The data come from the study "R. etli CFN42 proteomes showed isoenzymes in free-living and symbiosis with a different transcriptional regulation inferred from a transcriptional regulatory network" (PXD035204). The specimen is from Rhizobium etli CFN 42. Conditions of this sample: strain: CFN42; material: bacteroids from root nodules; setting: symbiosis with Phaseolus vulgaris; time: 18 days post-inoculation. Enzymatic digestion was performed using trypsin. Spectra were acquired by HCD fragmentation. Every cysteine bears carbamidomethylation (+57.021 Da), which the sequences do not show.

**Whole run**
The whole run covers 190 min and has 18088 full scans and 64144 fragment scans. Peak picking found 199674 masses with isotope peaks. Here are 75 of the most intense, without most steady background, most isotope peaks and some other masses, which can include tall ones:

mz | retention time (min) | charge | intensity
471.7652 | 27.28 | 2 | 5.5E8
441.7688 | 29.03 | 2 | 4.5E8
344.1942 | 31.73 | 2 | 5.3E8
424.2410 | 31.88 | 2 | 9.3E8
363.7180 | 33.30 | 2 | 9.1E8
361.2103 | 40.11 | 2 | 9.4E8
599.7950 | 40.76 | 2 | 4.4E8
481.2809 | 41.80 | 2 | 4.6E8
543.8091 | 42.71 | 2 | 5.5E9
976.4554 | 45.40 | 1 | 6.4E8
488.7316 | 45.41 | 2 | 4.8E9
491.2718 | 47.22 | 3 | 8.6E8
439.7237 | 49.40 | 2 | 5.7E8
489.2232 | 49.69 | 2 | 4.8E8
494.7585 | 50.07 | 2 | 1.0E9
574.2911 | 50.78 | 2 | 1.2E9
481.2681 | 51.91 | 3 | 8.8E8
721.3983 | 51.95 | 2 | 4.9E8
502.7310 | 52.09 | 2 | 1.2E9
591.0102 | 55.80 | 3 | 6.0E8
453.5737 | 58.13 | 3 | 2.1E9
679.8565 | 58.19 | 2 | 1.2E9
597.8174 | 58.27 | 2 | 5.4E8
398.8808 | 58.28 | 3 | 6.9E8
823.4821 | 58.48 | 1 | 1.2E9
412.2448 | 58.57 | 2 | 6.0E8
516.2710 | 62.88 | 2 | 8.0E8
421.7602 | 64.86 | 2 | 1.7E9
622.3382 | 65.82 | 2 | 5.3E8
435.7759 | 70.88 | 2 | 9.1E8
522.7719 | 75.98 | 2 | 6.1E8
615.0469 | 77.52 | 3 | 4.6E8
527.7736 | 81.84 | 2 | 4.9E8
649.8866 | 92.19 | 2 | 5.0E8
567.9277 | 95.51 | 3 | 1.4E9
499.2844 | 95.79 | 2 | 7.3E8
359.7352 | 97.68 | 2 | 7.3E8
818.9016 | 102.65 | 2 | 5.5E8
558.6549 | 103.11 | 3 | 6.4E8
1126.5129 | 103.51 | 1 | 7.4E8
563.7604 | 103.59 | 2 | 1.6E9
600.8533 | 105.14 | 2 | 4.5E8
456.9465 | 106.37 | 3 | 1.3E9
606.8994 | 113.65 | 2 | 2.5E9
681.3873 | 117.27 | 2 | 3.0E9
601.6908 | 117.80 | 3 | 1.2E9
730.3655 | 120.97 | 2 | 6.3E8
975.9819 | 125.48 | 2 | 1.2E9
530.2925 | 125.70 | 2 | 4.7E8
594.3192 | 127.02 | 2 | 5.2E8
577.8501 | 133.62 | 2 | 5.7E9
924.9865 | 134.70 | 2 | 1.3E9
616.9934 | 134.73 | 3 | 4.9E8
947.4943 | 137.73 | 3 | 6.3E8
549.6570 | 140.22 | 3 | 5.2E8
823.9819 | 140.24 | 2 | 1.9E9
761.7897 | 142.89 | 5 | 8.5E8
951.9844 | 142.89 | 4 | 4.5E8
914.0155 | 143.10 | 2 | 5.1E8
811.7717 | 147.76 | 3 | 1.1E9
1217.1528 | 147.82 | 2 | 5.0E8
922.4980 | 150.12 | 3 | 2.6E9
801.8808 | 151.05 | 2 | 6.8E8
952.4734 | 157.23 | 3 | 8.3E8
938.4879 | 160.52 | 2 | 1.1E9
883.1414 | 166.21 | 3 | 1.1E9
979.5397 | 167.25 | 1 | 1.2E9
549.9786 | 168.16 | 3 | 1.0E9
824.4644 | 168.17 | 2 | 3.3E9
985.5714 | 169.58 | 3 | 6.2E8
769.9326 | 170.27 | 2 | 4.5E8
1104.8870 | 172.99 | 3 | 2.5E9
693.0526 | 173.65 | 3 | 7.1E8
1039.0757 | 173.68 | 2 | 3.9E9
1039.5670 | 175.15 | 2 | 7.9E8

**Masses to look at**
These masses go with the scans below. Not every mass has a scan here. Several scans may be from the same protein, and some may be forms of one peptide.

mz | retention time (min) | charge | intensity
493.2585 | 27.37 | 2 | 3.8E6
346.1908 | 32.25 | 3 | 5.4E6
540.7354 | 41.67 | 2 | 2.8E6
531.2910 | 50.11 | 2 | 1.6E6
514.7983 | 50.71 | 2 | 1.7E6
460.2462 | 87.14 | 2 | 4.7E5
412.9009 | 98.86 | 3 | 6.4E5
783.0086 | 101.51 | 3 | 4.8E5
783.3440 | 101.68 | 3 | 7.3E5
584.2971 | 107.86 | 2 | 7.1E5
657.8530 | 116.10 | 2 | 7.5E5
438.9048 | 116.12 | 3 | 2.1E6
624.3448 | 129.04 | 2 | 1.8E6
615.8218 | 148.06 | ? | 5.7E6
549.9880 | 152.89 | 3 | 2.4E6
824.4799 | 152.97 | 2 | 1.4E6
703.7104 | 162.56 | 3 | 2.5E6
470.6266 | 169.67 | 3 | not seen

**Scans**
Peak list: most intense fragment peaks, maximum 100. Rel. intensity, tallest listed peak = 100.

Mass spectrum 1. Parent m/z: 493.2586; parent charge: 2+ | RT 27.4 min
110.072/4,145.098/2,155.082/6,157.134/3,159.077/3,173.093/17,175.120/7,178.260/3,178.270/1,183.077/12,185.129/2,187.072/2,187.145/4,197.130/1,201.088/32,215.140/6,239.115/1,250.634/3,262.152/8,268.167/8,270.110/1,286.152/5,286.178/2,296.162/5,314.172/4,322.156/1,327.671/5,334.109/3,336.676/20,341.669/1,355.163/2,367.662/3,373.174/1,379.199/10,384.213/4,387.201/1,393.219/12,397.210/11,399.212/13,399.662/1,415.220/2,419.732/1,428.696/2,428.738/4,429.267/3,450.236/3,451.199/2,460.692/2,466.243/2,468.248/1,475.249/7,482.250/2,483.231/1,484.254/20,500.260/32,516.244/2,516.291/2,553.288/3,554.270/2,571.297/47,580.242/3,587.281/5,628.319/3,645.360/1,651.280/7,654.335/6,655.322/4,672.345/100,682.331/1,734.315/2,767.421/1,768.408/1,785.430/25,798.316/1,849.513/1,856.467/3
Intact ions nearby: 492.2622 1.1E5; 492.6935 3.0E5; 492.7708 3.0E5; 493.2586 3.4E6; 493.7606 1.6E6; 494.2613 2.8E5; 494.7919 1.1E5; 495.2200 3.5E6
Proposed sequence: EAITATHSR (prob. 99%)
Protein: Transcriptional regulator (Activator) protein, AsnC/GntR family (matR, Q2KBQ6)
What each peak is:
* 672.35 = y6
* 571.30 = y5
* 201.09 = b2
* 500.26 = y4
* 785.43 = y7
* 484.25 = precursor-18^2
* 336.68 = y6^2
* 173.09 = a2
* 399.21 = y3
* 393.22 = y7^2
* 183.08 = b2-18
* 397.21 = b4-18
* 262.15 = y2
* 175.12 = y1
* 654.34 = y6-18
* 215.14 = int(IT)
* 286.15 = y5^2
* 327.67 = y6-18^2
* 296.16 = b3-18
* 314.17 = b3
* 384.21 = y7-18^2
* 428.74 = y8^2
* 655.32 = y6-17
* 187.15 = int(IT-28)
* 110.07 = Imm-H
* 250.63 = y4^2
* 157.13 = int(AI-28)
* 553.29 = y5-18
* 856.47 = y8
* 554.27 = y5-17
* 482.25 = y4-18
* 415.22 = b4
* 286.18 = a3
* 185.13 = int(AI)
* 239.12 = int(TH)
* 419.73 = y8-18^2
* 767.42 = y7-18
* 197.13 = int(IT-18)
* 768.41 = y7-17
* 483.23 = y4-17
* 468.25 = b5-18
Probably mixed in: DAM[Oxidation]AEEM[Oxidation]R [z=2] - b2 187.07, y2 322.16, b3 334.11, y3 451.20, y4 580.24, y5 651.28, y6 798.32

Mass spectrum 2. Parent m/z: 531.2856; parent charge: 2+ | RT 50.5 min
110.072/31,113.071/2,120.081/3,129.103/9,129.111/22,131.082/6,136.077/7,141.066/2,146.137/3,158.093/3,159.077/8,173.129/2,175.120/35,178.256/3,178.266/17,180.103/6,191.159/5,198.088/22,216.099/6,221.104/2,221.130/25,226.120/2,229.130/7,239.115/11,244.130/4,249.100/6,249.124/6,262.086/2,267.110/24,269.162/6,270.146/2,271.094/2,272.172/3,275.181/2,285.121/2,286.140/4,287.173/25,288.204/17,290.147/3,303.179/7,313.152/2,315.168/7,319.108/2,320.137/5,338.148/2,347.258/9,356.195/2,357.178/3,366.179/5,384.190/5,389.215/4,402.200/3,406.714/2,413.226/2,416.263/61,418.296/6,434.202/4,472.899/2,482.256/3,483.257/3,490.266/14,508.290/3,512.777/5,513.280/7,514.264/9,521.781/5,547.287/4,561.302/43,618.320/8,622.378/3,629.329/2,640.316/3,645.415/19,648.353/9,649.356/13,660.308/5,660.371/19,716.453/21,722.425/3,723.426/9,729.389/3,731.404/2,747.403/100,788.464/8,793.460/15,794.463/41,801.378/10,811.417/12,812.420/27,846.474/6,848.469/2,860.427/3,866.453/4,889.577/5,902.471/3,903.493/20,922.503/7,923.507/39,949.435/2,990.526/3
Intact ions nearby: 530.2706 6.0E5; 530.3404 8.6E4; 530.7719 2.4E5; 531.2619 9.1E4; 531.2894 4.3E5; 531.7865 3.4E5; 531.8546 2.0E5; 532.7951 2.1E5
Proposed sequence: ASGVSVATVDR (prob. 99%)
Protein: Probable transcriptional regulator protein, LacI family (RHE_PE00447, Q2JZY4)
What each peak is:
* 747.40 = y7
* 561.30 = y5
* 175.12 = y1
* 287.17 = a4
* 198.09 = b3-18
* 903.49 = y9
* 660.37 = y6
* 490.27 = y4
* 159.08 = b2
* 315.17 = b4
* 131.08 = a2
* 216.10 = b3
* 846.47 = y8
* 384.19 = b5-18
* 244.13 = int(SGV)
* 389.22 = y3
* 158.09 = y1-17
* 729.39 = y7-18
* 483.26 = b6-18
* 990.53 = y10
* 290.15 = y2
* 402.20 = b5
* 141.07 = b2-18
* 226.12 = int(SGV-18)

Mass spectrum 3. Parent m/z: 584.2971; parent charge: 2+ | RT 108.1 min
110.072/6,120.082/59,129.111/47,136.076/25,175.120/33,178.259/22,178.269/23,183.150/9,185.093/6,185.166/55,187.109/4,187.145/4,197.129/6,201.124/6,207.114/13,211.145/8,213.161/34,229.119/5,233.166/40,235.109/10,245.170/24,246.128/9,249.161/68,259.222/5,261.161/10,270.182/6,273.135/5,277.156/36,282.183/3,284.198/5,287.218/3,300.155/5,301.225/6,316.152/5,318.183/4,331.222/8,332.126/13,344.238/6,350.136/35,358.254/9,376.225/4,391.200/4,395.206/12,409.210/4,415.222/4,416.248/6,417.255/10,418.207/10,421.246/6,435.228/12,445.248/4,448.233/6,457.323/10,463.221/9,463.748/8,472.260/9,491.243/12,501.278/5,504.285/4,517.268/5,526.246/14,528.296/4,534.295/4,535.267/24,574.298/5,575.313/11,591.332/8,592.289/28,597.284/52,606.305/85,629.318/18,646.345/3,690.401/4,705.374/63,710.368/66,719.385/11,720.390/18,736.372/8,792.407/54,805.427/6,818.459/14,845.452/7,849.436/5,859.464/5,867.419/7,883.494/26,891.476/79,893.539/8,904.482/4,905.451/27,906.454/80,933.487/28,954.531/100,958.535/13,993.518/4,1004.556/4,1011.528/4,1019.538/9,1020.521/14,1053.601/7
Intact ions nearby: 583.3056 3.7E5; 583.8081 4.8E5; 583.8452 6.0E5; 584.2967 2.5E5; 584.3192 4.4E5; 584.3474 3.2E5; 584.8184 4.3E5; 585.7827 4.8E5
Proposed sequence: FSDLVASMAAR (prob. 99%)
Protein: Transcriptional regulator (Activator) protein, AsnC/GntR family (matR, Q2KBQ6)
What each peak is:
* 606.31 = y6
* 705.37 = y7
* 120.08 = Imm-F
* 350.14 = b3
* 175.12 = y1
* 933.49 = y9
* 535.27 = y5
* 818.46 = y8
* 1020.52 = y10
* 332.13 = b3-18
* 207.11 = a2
* 435.23 = a4
* 235.11 = b2
* 463.22 = b4
* 448.23 = y4
* 284.20 = int(LVA)
* 316.15 = int(SDL)
* 415.22 = int(SDLV)

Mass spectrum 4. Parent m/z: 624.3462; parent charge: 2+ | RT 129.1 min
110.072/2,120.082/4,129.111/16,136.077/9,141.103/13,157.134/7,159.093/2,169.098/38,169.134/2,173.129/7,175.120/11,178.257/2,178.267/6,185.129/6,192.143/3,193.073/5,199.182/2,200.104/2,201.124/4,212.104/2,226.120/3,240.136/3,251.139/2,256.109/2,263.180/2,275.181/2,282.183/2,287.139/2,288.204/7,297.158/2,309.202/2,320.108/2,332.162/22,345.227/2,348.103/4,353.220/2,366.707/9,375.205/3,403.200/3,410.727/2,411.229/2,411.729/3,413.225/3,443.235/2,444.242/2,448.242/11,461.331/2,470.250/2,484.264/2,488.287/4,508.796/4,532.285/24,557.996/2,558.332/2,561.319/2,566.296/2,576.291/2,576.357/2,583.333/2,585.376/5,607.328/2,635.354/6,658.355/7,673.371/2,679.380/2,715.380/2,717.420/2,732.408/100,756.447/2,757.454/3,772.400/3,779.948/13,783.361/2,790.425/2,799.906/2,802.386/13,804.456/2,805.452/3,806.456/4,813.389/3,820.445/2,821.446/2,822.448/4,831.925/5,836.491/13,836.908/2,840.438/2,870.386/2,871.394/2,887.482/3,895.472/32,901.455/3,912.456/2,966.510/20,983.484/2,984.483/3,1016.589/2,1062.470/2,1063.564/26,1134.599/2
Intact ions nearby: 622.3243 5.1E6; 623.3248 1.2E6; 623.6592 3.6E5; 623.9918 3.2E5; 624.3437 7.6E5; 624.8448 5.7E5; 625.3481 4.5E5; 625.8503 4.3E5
Proposed sequence: IAPAYPFAELR (prob. 99%)
Protein: Metalloendopeptidase protein (RHE_CH04077, Q2K2W6)
What each peak is:
* 732.41 = y6
* 169.10 = int(AP)
* 895.47 = y7
* 1063.56 = y9
* 532.29 = y9^2
* 332.16 = int(PAY)
* 966.51 = y8
* 141.10 = int(AP-28)
* 448.24 = y7^2
* 175.12 = y1
* 366.71 = y6^2
* 136.08 = Imm-Y
* 157.13 = a2
* 288.20 = y2
* 635.35 = y5
* 185.13 = b2
* 120.08 = Imm-F
* 488.29 = y4
* 403.20 = int(APAY)
* 240.14 = int(APA)
* 715.38 = y6-17
* 353.22 = b4
* 282.18 = b3
* 1134.60 = y10

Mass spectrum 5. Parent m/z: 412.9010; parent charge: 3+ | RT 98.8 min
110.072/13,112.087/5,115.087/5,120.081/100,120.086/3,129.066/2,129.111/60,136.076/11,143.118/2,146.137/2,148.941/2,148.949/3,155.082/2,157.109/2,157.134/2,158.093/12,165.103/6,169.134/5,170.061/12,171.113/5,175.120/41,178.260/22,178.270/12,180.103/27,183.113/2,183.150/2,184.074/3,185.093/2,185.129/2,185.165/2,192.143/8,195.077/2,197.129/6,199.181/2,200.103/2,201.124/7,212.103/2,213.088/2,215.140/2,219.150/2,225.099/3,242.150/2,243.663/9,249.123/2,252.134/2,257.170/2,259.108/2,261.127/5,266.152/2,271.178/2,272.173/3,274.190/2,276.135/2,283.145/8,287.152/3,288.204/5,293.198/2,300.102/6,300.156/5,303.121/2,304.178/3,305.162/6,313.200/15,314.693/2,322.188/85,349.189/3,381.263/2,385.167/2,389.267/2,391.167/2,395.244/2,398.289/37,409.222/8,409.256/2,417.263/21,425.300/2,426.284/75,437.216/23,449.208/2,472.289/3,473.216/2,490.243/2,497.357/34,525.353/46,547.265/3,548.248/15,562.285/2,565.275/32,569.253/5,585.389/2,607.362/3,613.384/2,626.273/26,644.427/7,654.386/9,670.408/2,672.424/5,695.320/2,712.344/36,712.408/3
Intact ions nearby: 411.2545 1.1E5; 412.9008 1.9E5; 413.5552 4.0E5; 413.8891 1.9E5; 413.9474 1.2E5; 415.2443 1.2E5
Proposed sequence: RVGIVFQDFR (prob. 99%)
Protein: Cell division ATP-binding protein FtsE (ftsE, Q2K3N6)
What each peak is:
* 120.08 = Imm-F
* 322.19 = y2
* 426.28 = b4
* 525.35 = b5
* 175.12 = y1
* 398.29 = a4
* 712.34 = y5
* 497.36 = a5
* 565.28 = y4
* 437.22 = y3
* 548.25 = y4-17
* 313.20 = b3
* 158.09 = y1-17
* 283.15 = y4^2
* 644.43 = a6
* 305.16 = y2-17
* 672.42 = b6
* 171.11 = int(GI)
* 112.09 = Imm-R-17
* 547.27 = y4-18
* 276.14 = int(FQ)
* 143.12 = int(GI-28)
* 695.32 = y5-17
* 409.26 = b4-17
* 157.11 = y1-18
Probably mixed in: FRLPVGCSFR [z=3] - b2 304.18, y3 409.22, b3 417.26, y4 569.25, b5 613.38, y5 626.27, b6 670.41

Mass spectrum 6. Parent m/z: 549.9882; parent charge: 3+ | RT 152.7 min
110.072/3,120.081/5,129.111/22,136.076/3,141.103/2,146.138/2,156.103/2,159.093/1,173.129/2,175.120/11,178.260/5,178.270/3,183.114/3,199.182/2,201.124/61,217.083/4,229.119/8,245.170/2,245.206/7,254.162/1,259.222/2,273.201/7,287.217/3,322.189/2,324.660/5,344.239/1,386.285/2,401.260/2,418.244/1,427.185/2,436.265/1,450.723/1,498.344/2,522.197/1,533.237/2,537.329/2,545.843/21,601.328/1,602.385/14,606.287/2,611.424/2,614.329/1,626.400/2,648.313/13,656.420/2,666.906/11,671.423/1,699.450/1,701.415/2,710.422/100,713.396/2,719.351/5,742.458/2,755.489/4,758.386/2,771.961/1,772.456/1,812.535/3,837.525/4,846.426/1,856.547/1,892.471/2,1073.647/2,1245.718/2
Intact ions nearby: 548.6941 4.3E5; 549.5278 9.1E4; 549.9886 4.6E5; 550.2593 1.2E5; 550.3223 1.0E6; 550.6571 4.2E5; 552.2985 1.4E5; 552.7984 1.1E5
Proposed sequence: DISEIPRPELPLLR (prob. 99%)
Protein: Cell division ATP-binding protein FtsE (ftsE, Q2K3N6)
What each peak is:
* 710.42 = y12^2
* 201.12 = a2
* 545.84 = y9^2
* 602.39 = y10^2
* 666.91 = y11^2
* 175.12 = y1
* 229.12 = b2
* 217.08 = int(SE)
* 837.53 = y7
* 701.42 = y12-18^2
* 1073.65 = y9-17
* 498.34 = y4
* 611.42 = y5
* 427.19 = b4-18
* 537.33 = y9-17^2
* 254.16 = int(PR)

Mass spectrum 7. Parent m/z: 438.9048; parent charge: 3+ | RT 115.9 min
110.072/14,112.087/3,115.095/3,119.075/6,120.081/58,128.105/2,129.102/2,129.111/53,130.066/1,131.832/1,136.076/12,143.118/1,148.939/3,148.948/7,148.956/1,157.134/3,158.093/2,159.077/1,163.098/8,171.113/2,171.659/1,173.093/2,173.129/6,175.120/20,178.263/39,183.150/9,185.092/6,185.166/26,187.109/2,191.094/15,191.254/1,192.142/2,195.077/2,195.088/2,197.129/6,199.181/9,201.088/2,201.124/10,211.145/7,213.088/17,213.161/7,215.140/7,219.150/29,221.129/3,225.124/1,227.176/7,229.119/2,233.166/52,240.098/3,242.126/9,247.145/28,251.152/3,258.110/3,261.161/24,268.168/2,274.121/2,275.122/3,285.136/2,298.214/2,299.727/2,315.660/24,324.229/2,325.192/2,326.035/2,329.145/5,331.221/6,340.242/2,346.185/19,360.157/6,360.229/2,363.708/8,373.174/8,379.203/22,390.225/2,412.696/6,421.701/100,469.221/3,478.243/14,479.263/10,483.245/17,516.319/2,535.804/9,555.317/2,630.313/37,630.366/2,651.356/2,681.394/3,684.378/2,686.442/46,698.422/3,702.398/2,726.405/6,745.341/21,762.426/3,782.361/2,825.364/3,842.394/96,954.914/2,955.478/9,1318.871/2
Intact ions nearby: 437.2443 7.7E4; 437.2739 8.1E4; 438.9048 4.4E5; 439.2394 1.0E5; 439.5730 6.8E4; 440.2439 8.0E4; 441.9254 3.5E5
Proposed sequence: IFVLPDFHGNR (prob. 99%)
Protein: Probable L-ribulokinase protein (RHE_CH03676, Q2K405)
What each peak is:
* 421.70 = y7^2
* 842.39 = y7
* 120.08 = Imm-F
* 233.17 = a2
* 630.31 = y5
* 219.15 = int(FV-28)
* 247.15 = int(FV)
* 185.17 = int(VL-28)
* 315.66 = y5^2
* 261.16 = b2
* 745.34 = y6
* 175.12 = y1
* 346.19 = y3
* 213.09 = int(PD)
* 483.25 = y4
* 478.24 = y8^2
* 110.07 = Imm-H
* 242.13 = y4^2
* 955.48 = y8
* 183.15 = int(LP-28)
* 373.17 = y6^2
* 213.16 = int(VL)
* 211.15 = int(LP)
* 360.16 = int(PDF)
* 185.09 = int(PD-28)
* 412.70 = y7-18^2
* 825.36 = y7-17
* 112.09 = Imm-R-17
* 158.09 = y1-17
* 285.14 = int(FH)
* 360.23 = b3
* 195.09 = int(HG)

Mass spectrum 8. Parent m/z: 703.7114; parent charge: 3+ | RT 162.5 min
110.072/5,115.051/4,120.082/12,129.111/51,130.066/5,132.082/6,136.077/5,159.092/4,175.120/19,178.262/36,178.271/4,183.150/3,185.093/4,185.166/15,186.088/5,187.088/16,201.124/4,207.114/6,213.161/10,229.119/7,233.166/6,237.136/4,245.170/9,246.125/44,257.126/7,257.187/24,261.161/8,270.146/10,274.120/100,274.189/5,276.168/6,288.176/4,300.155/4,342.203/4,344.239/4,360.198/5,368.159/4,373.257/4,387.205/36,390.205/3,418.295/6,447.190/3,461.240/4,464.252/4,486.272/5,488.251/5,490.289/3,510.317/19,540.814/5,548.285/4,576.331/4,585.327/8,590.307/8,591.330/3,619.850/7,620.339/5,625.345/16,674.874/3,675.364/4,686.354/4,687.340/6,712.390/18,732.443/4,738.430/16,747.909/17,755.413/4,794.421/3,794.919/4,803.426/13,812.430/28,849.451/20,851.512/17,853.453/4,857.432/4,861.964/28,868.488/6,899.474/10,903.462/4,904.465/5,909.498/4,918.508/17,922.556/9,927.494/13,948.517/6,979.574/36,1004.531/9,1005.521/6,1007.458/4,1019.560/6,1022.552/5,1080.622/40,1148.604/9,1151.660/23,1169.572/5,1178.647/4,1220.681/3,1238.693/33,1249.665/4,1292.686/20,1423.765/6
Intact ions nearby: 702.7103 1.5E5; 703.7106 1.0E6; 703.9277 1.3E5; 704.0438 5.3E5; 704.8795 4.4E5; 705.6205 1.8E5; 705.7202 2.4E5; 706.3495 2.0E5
Proposed sequence: SWLVEAGQSATGALLDHVVR (prob. 99%)
Protein: Probable L-ribulokinase protein (RHE_CH03676, Q2K405)
What each peak is:
* 274.12 = b2
* 246.13 = a2
* 1080.62 = y10
* 387.21 = b3
* 979.57 = y9
* 1238.69 = y12
* 812.43 = y16^2
* 861.96 = y17^2
* 1151.66 = y11
* 510.32 = y4
* 175.12 = y1
* 712.39 = y14^2
* 851.51 = y7
* 747.91 = y15^2
* 918.51 = y18^2
* 738.43 = y6
* 625.35 = y5
* 185.17 = int(LV-28)
* 803.43 = y16-18^2
* 213.16 = int(LV)
* 922.56 = y8
* 229.12 = int(VE)
* 257.13 = int(AGQ)
* 619.85 = y12^2
* 1423.77 = y14
* 1169.57 = b12-18
* 274.19 = y2
* 110.07 = Imm-H
* 540.81 = y10^2
* 186.09 = int(GQ)
* 486.27 = b4
* 159.09 = Imm-W
* 373.26 = y3
* 686.35 = b6
* 300.16 = int(VEA)
* 576.33 = y11^2
* 342.20 = int(LVE)
* 201.12 = int(VE-28)
* 675.36 = y13-17^2
* 237.14 = int(HV)
* 853.45 = y17-17^2
* 909.50 = y18-18^2
* 490.29 = y9^2
* 1220.68 = y12-18
* 674.87 = y13-18^2

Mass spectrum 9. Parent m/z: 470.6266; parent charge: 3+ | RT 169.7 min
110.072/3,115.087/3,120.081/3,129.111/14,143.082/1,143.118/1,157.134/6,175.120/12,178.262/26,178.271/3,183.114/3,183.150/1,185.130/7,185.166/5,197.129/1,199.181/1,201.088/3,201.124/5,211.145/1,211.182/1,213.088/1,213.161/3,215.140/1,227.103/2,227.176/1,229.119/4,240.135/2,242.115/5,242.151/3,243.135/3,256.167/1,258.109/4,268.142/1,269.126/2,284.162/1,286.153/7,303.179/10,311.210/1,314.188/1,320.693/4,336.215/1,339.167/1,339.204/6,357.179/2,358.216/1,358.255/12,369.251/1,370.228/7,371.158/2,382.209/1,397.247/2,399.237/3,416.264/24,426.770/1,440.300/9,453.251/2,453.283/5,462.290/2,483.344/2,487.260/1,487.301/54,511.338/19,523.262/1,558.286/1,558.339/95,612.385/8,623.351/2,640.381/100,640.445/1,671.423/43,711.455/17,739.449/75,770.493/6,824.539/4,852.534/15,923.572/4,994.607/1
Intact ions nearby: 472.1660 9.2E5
Proposed sequence: RGLLAEVLAALQR (prob. 99%)
Protein: Metalloendopeptidase protein (RHE_CH04077, Q2K2W6)
What each peak is:
* 640.38 = b6
* 558.34 = y5
* 739.45 = b7
* 487.30 = y4
* 671.42 = y6
* 416.26 = y3
* 511.34 = b5
* 711.46 = a7
* 852.53 = b8
* 175.12 = y1
* 303.18 = y2
* 440.30 = b4
* 612.39 = a6
* 370.23 = b7^2
* 286.15 = y2-17
* 185.13 = int(LA)
* 770.49 = y7
* 157.13 = int(LA-28)
* 185.17 = int(VL-28)
* 453.28 = b9-18^2
* 201.12 = int(EV-28)
* 923.57 = b9
* 229.12 = int(EV)
* 824.54 = a8
* 320.69 = b6^2
* 201.09 = int(AE)
* 242.15 = int(LQ)
* 115.09 = int(AA-28)
* 213.16 = int(VL)
* 399.24 = y3-17
* 483.34 = a5
* 462.29 = b9^2
* 623.35 = b6-17
* 227.18 = int(LL)
* 256.17 = int(LAA)
* 369.25 = int(LAAL)
* 199.18 = int(LL-28)
* 336.22 = y6^2
* 426.77 = b8^2
* 994.61 = b10
* 143.08 = int(AA)

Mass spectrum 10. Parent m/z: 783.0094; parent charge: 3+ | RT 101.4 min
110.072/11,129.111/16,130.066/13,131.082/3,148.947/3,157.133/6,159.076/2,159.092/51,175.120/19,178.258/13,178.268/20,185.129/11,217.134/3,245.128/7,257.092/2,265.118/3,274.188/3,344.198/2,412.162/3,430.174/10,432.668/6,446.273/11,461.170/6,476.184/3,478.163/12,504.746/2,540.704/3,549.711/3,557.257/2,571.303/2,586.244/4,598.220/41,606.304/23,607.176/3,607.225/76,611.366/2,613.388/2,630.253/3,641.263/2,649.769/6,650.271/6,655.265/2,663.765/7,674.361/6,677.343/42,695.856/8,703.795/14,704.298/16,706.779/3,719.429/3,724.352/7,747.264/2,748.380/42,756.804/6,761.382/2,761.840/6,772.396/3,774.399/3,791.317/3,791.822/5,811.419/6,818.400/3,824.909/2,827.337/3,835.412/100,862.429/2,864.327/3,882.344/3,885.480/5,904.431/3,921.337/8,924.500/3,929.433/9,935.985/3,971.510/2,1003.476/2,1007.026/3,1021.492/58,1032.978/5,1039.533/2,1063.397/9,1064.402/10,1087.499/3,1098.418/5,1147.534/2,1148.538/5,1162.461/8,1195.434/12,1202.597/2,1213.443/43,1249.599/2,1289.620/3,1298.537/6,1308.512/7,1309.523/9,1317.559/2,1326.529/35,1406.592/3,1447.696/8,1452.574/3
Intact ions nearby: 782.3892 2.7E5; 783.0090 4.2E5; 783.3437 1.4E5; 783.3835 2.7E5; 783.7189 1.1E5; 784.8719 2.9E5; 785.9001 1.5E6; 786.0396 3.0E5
Proposed sequence: EYHAEHDSEDIWSAACTAVR (prob. 99%)
Protein: Probable L-ribulokinase protein (RHE_CH03676, Q2K405)
What each peak is:
* 835.41 = y8
* 607.23 = b10^2
* 1021.49 = y9
* 159.09 = Imm-W
* 1213.44 = b10
* 748.38 = y7
* 677.34 = y6
* 598.22 = b10-18^2
* 1326.53 = b11
* 606.30 = y5
* 175.12 = y1
* 1195.43 = b10-18
* 446.27 = y4
* 110.07 = Imm-H
* 430.17 = b3
* 1309.52 = b11-18 iso1
* 1308.51 = b11-18
* 663.77 = b11^2
* 756.80 = b12^2
* 1298.54 = a11
* 432.67 = b7-18^2
* 1098.42 = b9
* 791.82 = b13-18^2 iso1
* 412.16 = b3-18
* 791.32 = b13-18^2
* 630.25 = b5
* 549.71 = b9^2
* 274.19 = y2
* 864.33 = b7-18
* 476.18 = b8-18^2
* 882.34 = b7
* 265.12 = a2
* 131.08 = int(SA-28)
* 540.70 = b9-18^2
* 1003.48 = y9-18
* 1249.60 = y11
* 159.08 = int(SA)

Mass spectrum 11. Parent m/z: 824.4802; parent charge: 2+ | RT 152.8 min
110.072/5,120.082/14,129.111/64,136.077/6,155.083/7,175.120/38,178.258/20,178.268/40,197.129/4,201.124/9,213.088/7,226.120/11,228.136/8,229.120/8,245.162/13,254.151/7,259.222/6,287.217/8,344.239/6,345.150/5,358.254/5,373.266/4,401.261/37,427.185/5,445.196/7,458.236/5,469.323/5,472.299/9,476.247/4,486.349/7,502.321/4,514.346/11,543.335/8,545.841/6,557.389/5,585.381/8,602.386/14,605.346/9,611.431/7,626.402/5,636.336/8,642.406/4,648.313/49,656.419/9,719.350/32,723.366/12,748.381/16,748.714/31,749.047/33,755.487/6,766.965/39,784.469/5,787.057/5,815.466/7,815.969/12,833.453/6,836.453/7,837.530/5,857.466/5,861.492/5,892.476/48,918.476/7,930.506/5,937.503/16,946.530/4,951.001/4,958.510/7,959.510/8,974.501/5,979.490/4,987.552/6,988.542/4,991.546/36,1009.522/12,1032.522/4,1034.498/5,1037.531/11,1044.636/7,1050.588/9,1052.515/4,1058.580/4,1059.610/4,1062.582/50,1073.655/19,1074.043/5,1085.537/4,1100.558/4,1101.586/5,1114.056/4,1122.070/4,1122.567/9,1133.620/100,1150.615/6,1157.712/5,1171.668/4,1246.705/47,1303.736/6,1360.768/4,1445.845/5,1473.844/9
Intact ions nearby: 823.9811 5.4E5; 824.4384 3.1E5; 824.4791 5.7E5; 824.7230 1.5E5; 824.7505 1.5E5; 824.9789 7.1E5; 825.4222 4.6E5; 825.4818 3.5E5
Same neutral mass as scan 6, in a different charge state and at about the same time. Shared peaks include that scan's b2, y1, y5, y7, y9^2 and y10^2.
Proposed sequence: DISEIPRPELPLLR (prob. 99%)
Protein: Cell division ATP-binding protein FtsE (ftsE, Q2K3N6)
What each peak is:
* 766.97 = y13^2
* 175.12 = y1
* 1073.66 = y9-17
* 602.39 = y10^2
* 815.97 = precursor-17^2
* 1037.53 = b9
* 1473.84 = b13
* 201.12 = a2
* 229.12 = b2
* 445.20 = b4
* 611.43 = y5
* 815.47 = precursor-18^2
* 545.84 = y9^2
* 1150.62 = b10
* 837.53 = y7
* 427.19 = b4-18
* 1445.85 = a13
* 1360.77 = b12

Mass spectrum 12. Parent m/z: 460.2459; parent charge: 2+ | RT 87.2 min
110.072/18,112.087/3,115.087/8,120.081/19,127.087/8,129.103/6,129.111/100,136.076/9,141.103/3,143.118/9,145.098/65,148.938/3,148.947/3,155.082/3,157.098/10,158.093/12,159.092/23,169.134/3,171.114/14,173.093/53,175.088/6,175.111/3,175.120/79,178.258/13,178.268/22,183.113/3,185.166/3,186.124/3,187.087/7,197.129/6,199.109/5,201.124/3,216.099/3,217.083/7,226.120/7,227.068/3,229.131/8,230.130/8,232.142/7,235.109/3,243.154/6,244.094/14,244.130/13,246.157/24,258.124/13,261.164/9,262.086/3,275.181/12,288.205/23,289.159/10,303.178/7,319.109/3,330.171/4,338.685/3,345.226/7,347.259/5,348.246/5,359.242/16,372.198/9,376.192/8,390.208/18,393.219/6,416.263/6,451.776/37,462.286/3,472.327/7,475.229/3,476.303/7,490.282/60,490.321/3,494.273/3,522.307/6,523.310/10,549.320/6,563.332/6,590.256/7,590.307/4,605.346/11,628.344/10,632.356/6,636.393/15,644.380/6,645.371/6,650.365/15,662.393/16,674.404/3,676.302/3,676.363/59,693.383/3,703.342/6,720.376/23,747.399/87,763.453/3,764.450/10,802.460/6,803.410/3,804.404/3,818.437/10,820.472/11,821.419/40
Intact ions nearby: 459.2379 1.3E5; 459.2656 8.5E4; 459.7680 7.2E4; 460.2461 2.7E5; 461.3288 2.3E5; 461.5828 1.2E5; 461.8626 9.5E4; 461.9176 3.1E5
Proposed sequence: TAAWMIAR (prob. 99%)
Protein: Probable transcriptional regulator protein, LacI family (RHE_PE00447, Q2JZY4)
What each peak is:
* 747.40 = y6
* 175.12 = y1
* 145.10 = a2
* 490.28 = y4
* 676.36 = y5
* 173.09 = b2
* 246.16 = y2
* 159.09 = Imm-W
* 359.24 = y3
* 258.12 = int(AW)
* 244.13 = b3
* 158.09 = y1-17
* 818.44 = y7
* 230.13 = int(AW-28)
* 229.13 = y2-17
* 226.12 = b3-18
* 330.17 = y5-17^2
* 338.69 = y5^2
* 155.08 = b2-18
* 112.09 = Imm-R-17

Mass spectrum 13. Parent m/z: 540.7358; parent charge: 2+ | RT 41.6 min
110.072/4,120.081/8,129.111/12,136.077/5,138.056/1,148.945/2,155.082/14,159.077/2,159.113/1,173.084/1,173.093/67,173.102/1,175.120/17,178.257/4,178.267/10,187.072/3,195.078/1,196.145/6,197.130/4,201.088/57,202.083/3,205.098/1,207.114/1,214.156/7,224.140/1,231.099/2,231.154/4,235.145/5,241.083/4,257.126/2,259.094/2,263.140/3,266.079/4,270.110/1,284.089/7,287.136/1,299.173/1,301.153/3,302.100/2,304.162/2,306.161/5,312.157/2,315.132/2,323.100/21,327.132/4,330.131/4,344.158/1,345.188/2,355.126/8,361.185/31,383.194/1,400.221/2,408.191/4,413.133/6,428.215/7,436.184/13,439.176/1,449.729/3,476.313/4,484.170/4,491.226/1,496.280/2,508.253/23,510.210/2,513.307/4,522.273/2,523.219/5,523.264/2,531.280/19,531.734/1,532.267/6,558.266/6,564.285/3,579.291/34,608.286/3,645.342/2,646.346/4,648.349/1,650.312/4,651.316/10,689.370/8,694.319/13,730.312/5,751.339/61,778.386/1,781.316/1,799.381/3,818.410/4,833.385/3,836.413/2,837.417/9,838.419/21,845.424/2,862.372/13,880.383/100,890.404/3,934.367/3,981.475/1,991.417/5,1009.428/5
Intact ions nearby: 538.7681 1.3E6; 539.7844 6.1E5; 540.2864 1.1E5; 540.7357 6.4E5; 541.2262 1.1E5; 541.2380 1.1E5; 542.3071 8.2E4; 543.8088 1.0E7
Proposed sequence: AEEGDAFGER (prob. 99%)
Protein: Probable L-ribulokinase protein (RHE_CH03676, Q2K405)
What each peak is:
* 880.38 = y8
* 173.09 = a2
* 751.34 = y7
* 201.09 = b2
* 579.29 = y5
* 361.19 = y3
* 508.25 = y4
* 175.12 = y1
* 862.37 = y8-18
* 694.32 = y6
* 120.08 = Imm-F
* 284.09 = int(EGD-18)
* 991.42 = y9-18
* 1009.43 = y9
* 330.13 = b3
* 241.08 = int(EE-18)
* 484.17 = b5-18
* 187.07 = int(EG)
* 302.10 = int(EGD)
* 231.10 = int(EE-28)
* 159.08 = int(EG-28)
* 259.09 = int(EE)
* 304.16 = y2
* 491.23 = y4-17
* 344.16 = y3-17
* 205.10 = int(FG)
* 531.73 = precursor-18^2
* 287.14 = y2-17

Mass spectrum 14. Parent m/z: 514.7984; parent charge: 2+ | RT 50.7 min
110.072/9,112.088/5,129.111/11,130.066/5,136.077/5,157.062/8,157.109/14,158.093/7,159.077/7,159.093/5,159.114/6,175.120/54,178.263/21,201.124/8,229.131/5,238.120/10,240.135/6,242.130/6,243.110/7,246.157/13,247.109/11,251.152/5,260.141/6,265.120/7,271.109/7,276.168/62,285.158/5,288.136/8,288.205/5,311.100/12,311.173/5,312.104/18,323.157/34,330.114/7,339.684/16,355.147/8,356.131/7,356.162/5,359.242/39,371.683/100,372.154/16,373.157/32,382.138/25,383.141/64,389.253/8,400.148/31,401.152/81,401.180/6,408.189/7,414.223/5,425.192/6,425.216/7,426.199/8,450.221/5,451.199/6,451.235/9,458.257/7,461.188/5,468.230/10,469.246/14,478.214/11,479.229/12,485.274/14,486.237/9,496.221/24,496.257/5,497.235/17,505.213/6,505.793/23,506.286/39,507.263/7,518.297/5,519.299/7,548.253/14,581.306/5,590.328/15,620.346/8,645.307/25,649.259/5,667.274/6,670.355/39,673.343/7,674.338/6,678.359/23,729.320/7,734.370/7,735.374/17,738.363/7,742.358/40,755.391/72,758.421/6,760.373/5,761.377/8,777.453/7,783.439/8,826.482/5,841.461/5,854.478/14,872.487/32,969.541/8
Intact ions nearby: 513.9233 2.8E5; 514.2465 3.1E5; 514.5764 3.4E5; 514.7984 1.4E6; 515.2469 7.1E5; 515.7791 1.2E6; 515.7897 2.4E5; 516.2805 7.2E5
Proposed sequence: RPTISDLAR (prob. 60%)
Protein: Probable transcriptional regulator protein, LacI family (RHE_PE00447, Q2JZY4), if the peptide is right
What each peak is:
* 175.12 = y1
* 359.24 = y3
* 506.29 = precursor-17^2
* 670.36 = b6
* 872.49 = y8
* 505.79 = precursor-18^2
* 157.11 = y1-18
* 854.48 = b8
* 246.16 = y2
* 783.44 = b7
* 158.09 = y1-17
* 229.13 = y2-17
* 112.09 = Imm-R-17
* 826.48 = a8

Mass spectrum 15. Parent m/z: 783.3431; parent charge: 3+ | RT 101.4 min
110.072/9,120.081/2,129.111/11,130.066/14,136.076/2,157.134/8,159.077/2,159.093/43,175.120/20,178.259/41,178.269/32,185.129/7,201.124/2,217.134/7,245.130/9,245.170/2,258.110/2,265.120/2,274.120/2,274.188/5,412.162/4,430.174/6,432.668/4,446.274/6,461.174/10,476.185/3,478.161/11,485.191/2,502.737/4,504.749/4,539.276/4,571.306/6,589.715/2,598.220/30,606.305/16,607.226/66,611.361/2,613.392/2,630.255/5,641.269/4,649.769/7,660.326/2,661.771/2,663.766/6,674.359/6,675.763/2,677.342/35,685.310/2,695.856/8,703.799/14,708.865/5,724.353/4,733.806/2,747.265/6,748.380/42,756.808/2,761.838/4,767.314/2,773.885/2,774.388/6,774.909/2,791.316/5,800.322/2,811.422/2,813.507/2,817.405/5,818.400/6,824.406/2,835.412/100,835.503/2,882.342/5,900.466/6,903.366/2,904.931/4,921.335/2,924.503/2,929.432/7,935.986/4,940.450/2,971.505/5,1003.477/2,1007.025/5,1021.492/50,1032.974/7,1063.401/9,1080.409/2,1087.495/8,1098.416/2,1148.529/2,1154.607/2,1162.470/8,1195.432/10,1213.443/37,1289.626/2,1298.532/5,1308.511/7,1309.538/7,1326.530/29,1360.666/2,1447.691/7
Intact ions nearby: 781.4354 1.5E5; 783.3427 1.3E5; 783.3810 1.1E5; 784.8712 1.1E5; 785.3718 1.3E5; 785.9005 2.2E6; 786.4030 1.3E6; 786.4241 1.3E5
Proposed sequence: EYHAEHDSEDIWSAACTAVR via the M+1 peak (prob. 99%)
Protein: Probable L-ribulokinase protein (RHE_CH03676, Q2K405)
What each peak is:
* 835.41 = y8
* 607.23 = b10^2
* 1021.49 = y9
* 159.09 = Imm-W
* 748.38 = y7
* 1213.44 = b10
* 677.34 = y6
* 598.22 = b10-18^2
* 1326.53 = b11
* 175.12 = y1
* 606.31 = y5
* 1195.43 = b10-18
* 110.07 = Imm-H
* 1308.51 = b11-18
* 663.77 = b11^2
* 446.27 = y4
* 430.17 = b3
* 882.34 = b7
* 630.26 = b5
* 1298.53 = a11
* 274.19 = y2
* 791.32 = b13-18^2
* 817.41 = y8-18
* 502.74 = y9-17^2
* 432.67 = b7-18^2
* 412.16 = b3-18
* 476.19 = b8-18^2
* 265.12 = a2
* 136.08 = Imm-Y
* 485.19 = b8^2
* 1098.42 = b9
* 1080.41 = b9-18
* 800.32 = b13^2
* 274.12 = int(WS)
* 756.81 = b12^2
* 159.08 = int(SA)
* 767.31 = b6
* 1003.48 = y9-18

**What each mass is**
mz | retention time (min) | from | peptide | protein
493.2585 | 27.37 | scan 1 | EAITATHSR | matR
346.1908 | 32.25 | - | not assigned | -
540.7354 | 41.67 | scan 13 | AEEGDAFGER | Probable L-ribulokinase protein (Q2K405)
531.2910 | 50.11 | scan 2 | ASGVSVATVDR | Probable transcriptional regulator protein, LacI family (Q2JZY4)
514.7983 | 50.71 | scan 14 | RPTISDLAR (uncertain) | Probable transcriptional regulator protein, LacI family (Q2JZY4), if the peptide is right
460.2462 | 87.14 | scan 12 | TAAWMIAR | Probable transcriptional regulator protein, LacI family (Q2JZY4)
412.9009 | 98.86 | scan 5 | RVGIVFQDFR | ftsE
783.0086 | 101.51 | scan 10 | EYHAEHDSEDIWSAACTAVR | Probable L-ribulokinase protein (Q2K405)
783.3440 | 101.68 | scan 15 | EYHAEHDSEDIWSAACTAVR via the M+1 peak | Probable L-ribulokinase protein (Q2K405)
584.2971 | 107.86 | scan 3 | FSDLVASMAAR | matR
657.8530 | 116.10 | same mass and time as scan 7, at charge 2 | IFVLPDFHGNR | Probable L-ribulokinase protein (Q2K405)
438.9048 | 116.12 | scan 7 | IFVLPDFHGNR | Probable L-ribulokinase protein (Q2K405)
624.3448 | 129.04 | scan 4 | IAPAYPFAELR | Metalloendopeptidase protein (Q2K2W6)
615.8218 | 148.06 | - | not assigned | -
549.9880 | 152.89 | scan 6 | DISEIPRPELPLLR | ftsE
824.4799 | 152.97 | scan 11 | DISEIPRPELPLLR | ftsE
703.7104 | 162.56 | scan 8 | SWLVEAGQSATGALLDHVVR | Probable L-ribulokinase protein (Q2K405)
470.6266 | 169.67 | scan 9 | RGLLAEVLAALQR | Metalloendopeptidase protein (Q2K2W6)

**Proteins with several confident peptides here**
- Scans 1 and 3: 2 peptides of Transcriptional regulator (Activator) protein, AsnC/GntR family (matR, Q2KBQ6). These scans cover residues 103-111 and 206-216 of its 216 residues.
- Scans 2 and 12: 2 peptides of Probable transcriptional regulator protein, LacI family (RHE_PE00447, Q2JZY4). These scans cover residues 12-22 and 176-183 of its 342 residues. Scan 14 may belong here too.
- Scans 4 and 9: 2 peptides of Metalloendopeptidase protein (RHE_CH04077, Q2K2W6). These scans cover residues 138-150 and 313-323 of its 466 residues.
- Scans 5, 6 and 11: 2 peptides of Cell division ATP-binding protein FtsE (ftsE, Q2K3N6). These scans cover residues 82-95 and 97-106 of its 236 residues.
- Scans 7, 8, 10, 13 and 15: 4 peptides of Probable L-ribulokinase protein (RHE_CH03676, Q2K405). These scans cover residues 41-60, 311-330 and 355-375 of its 526 residues.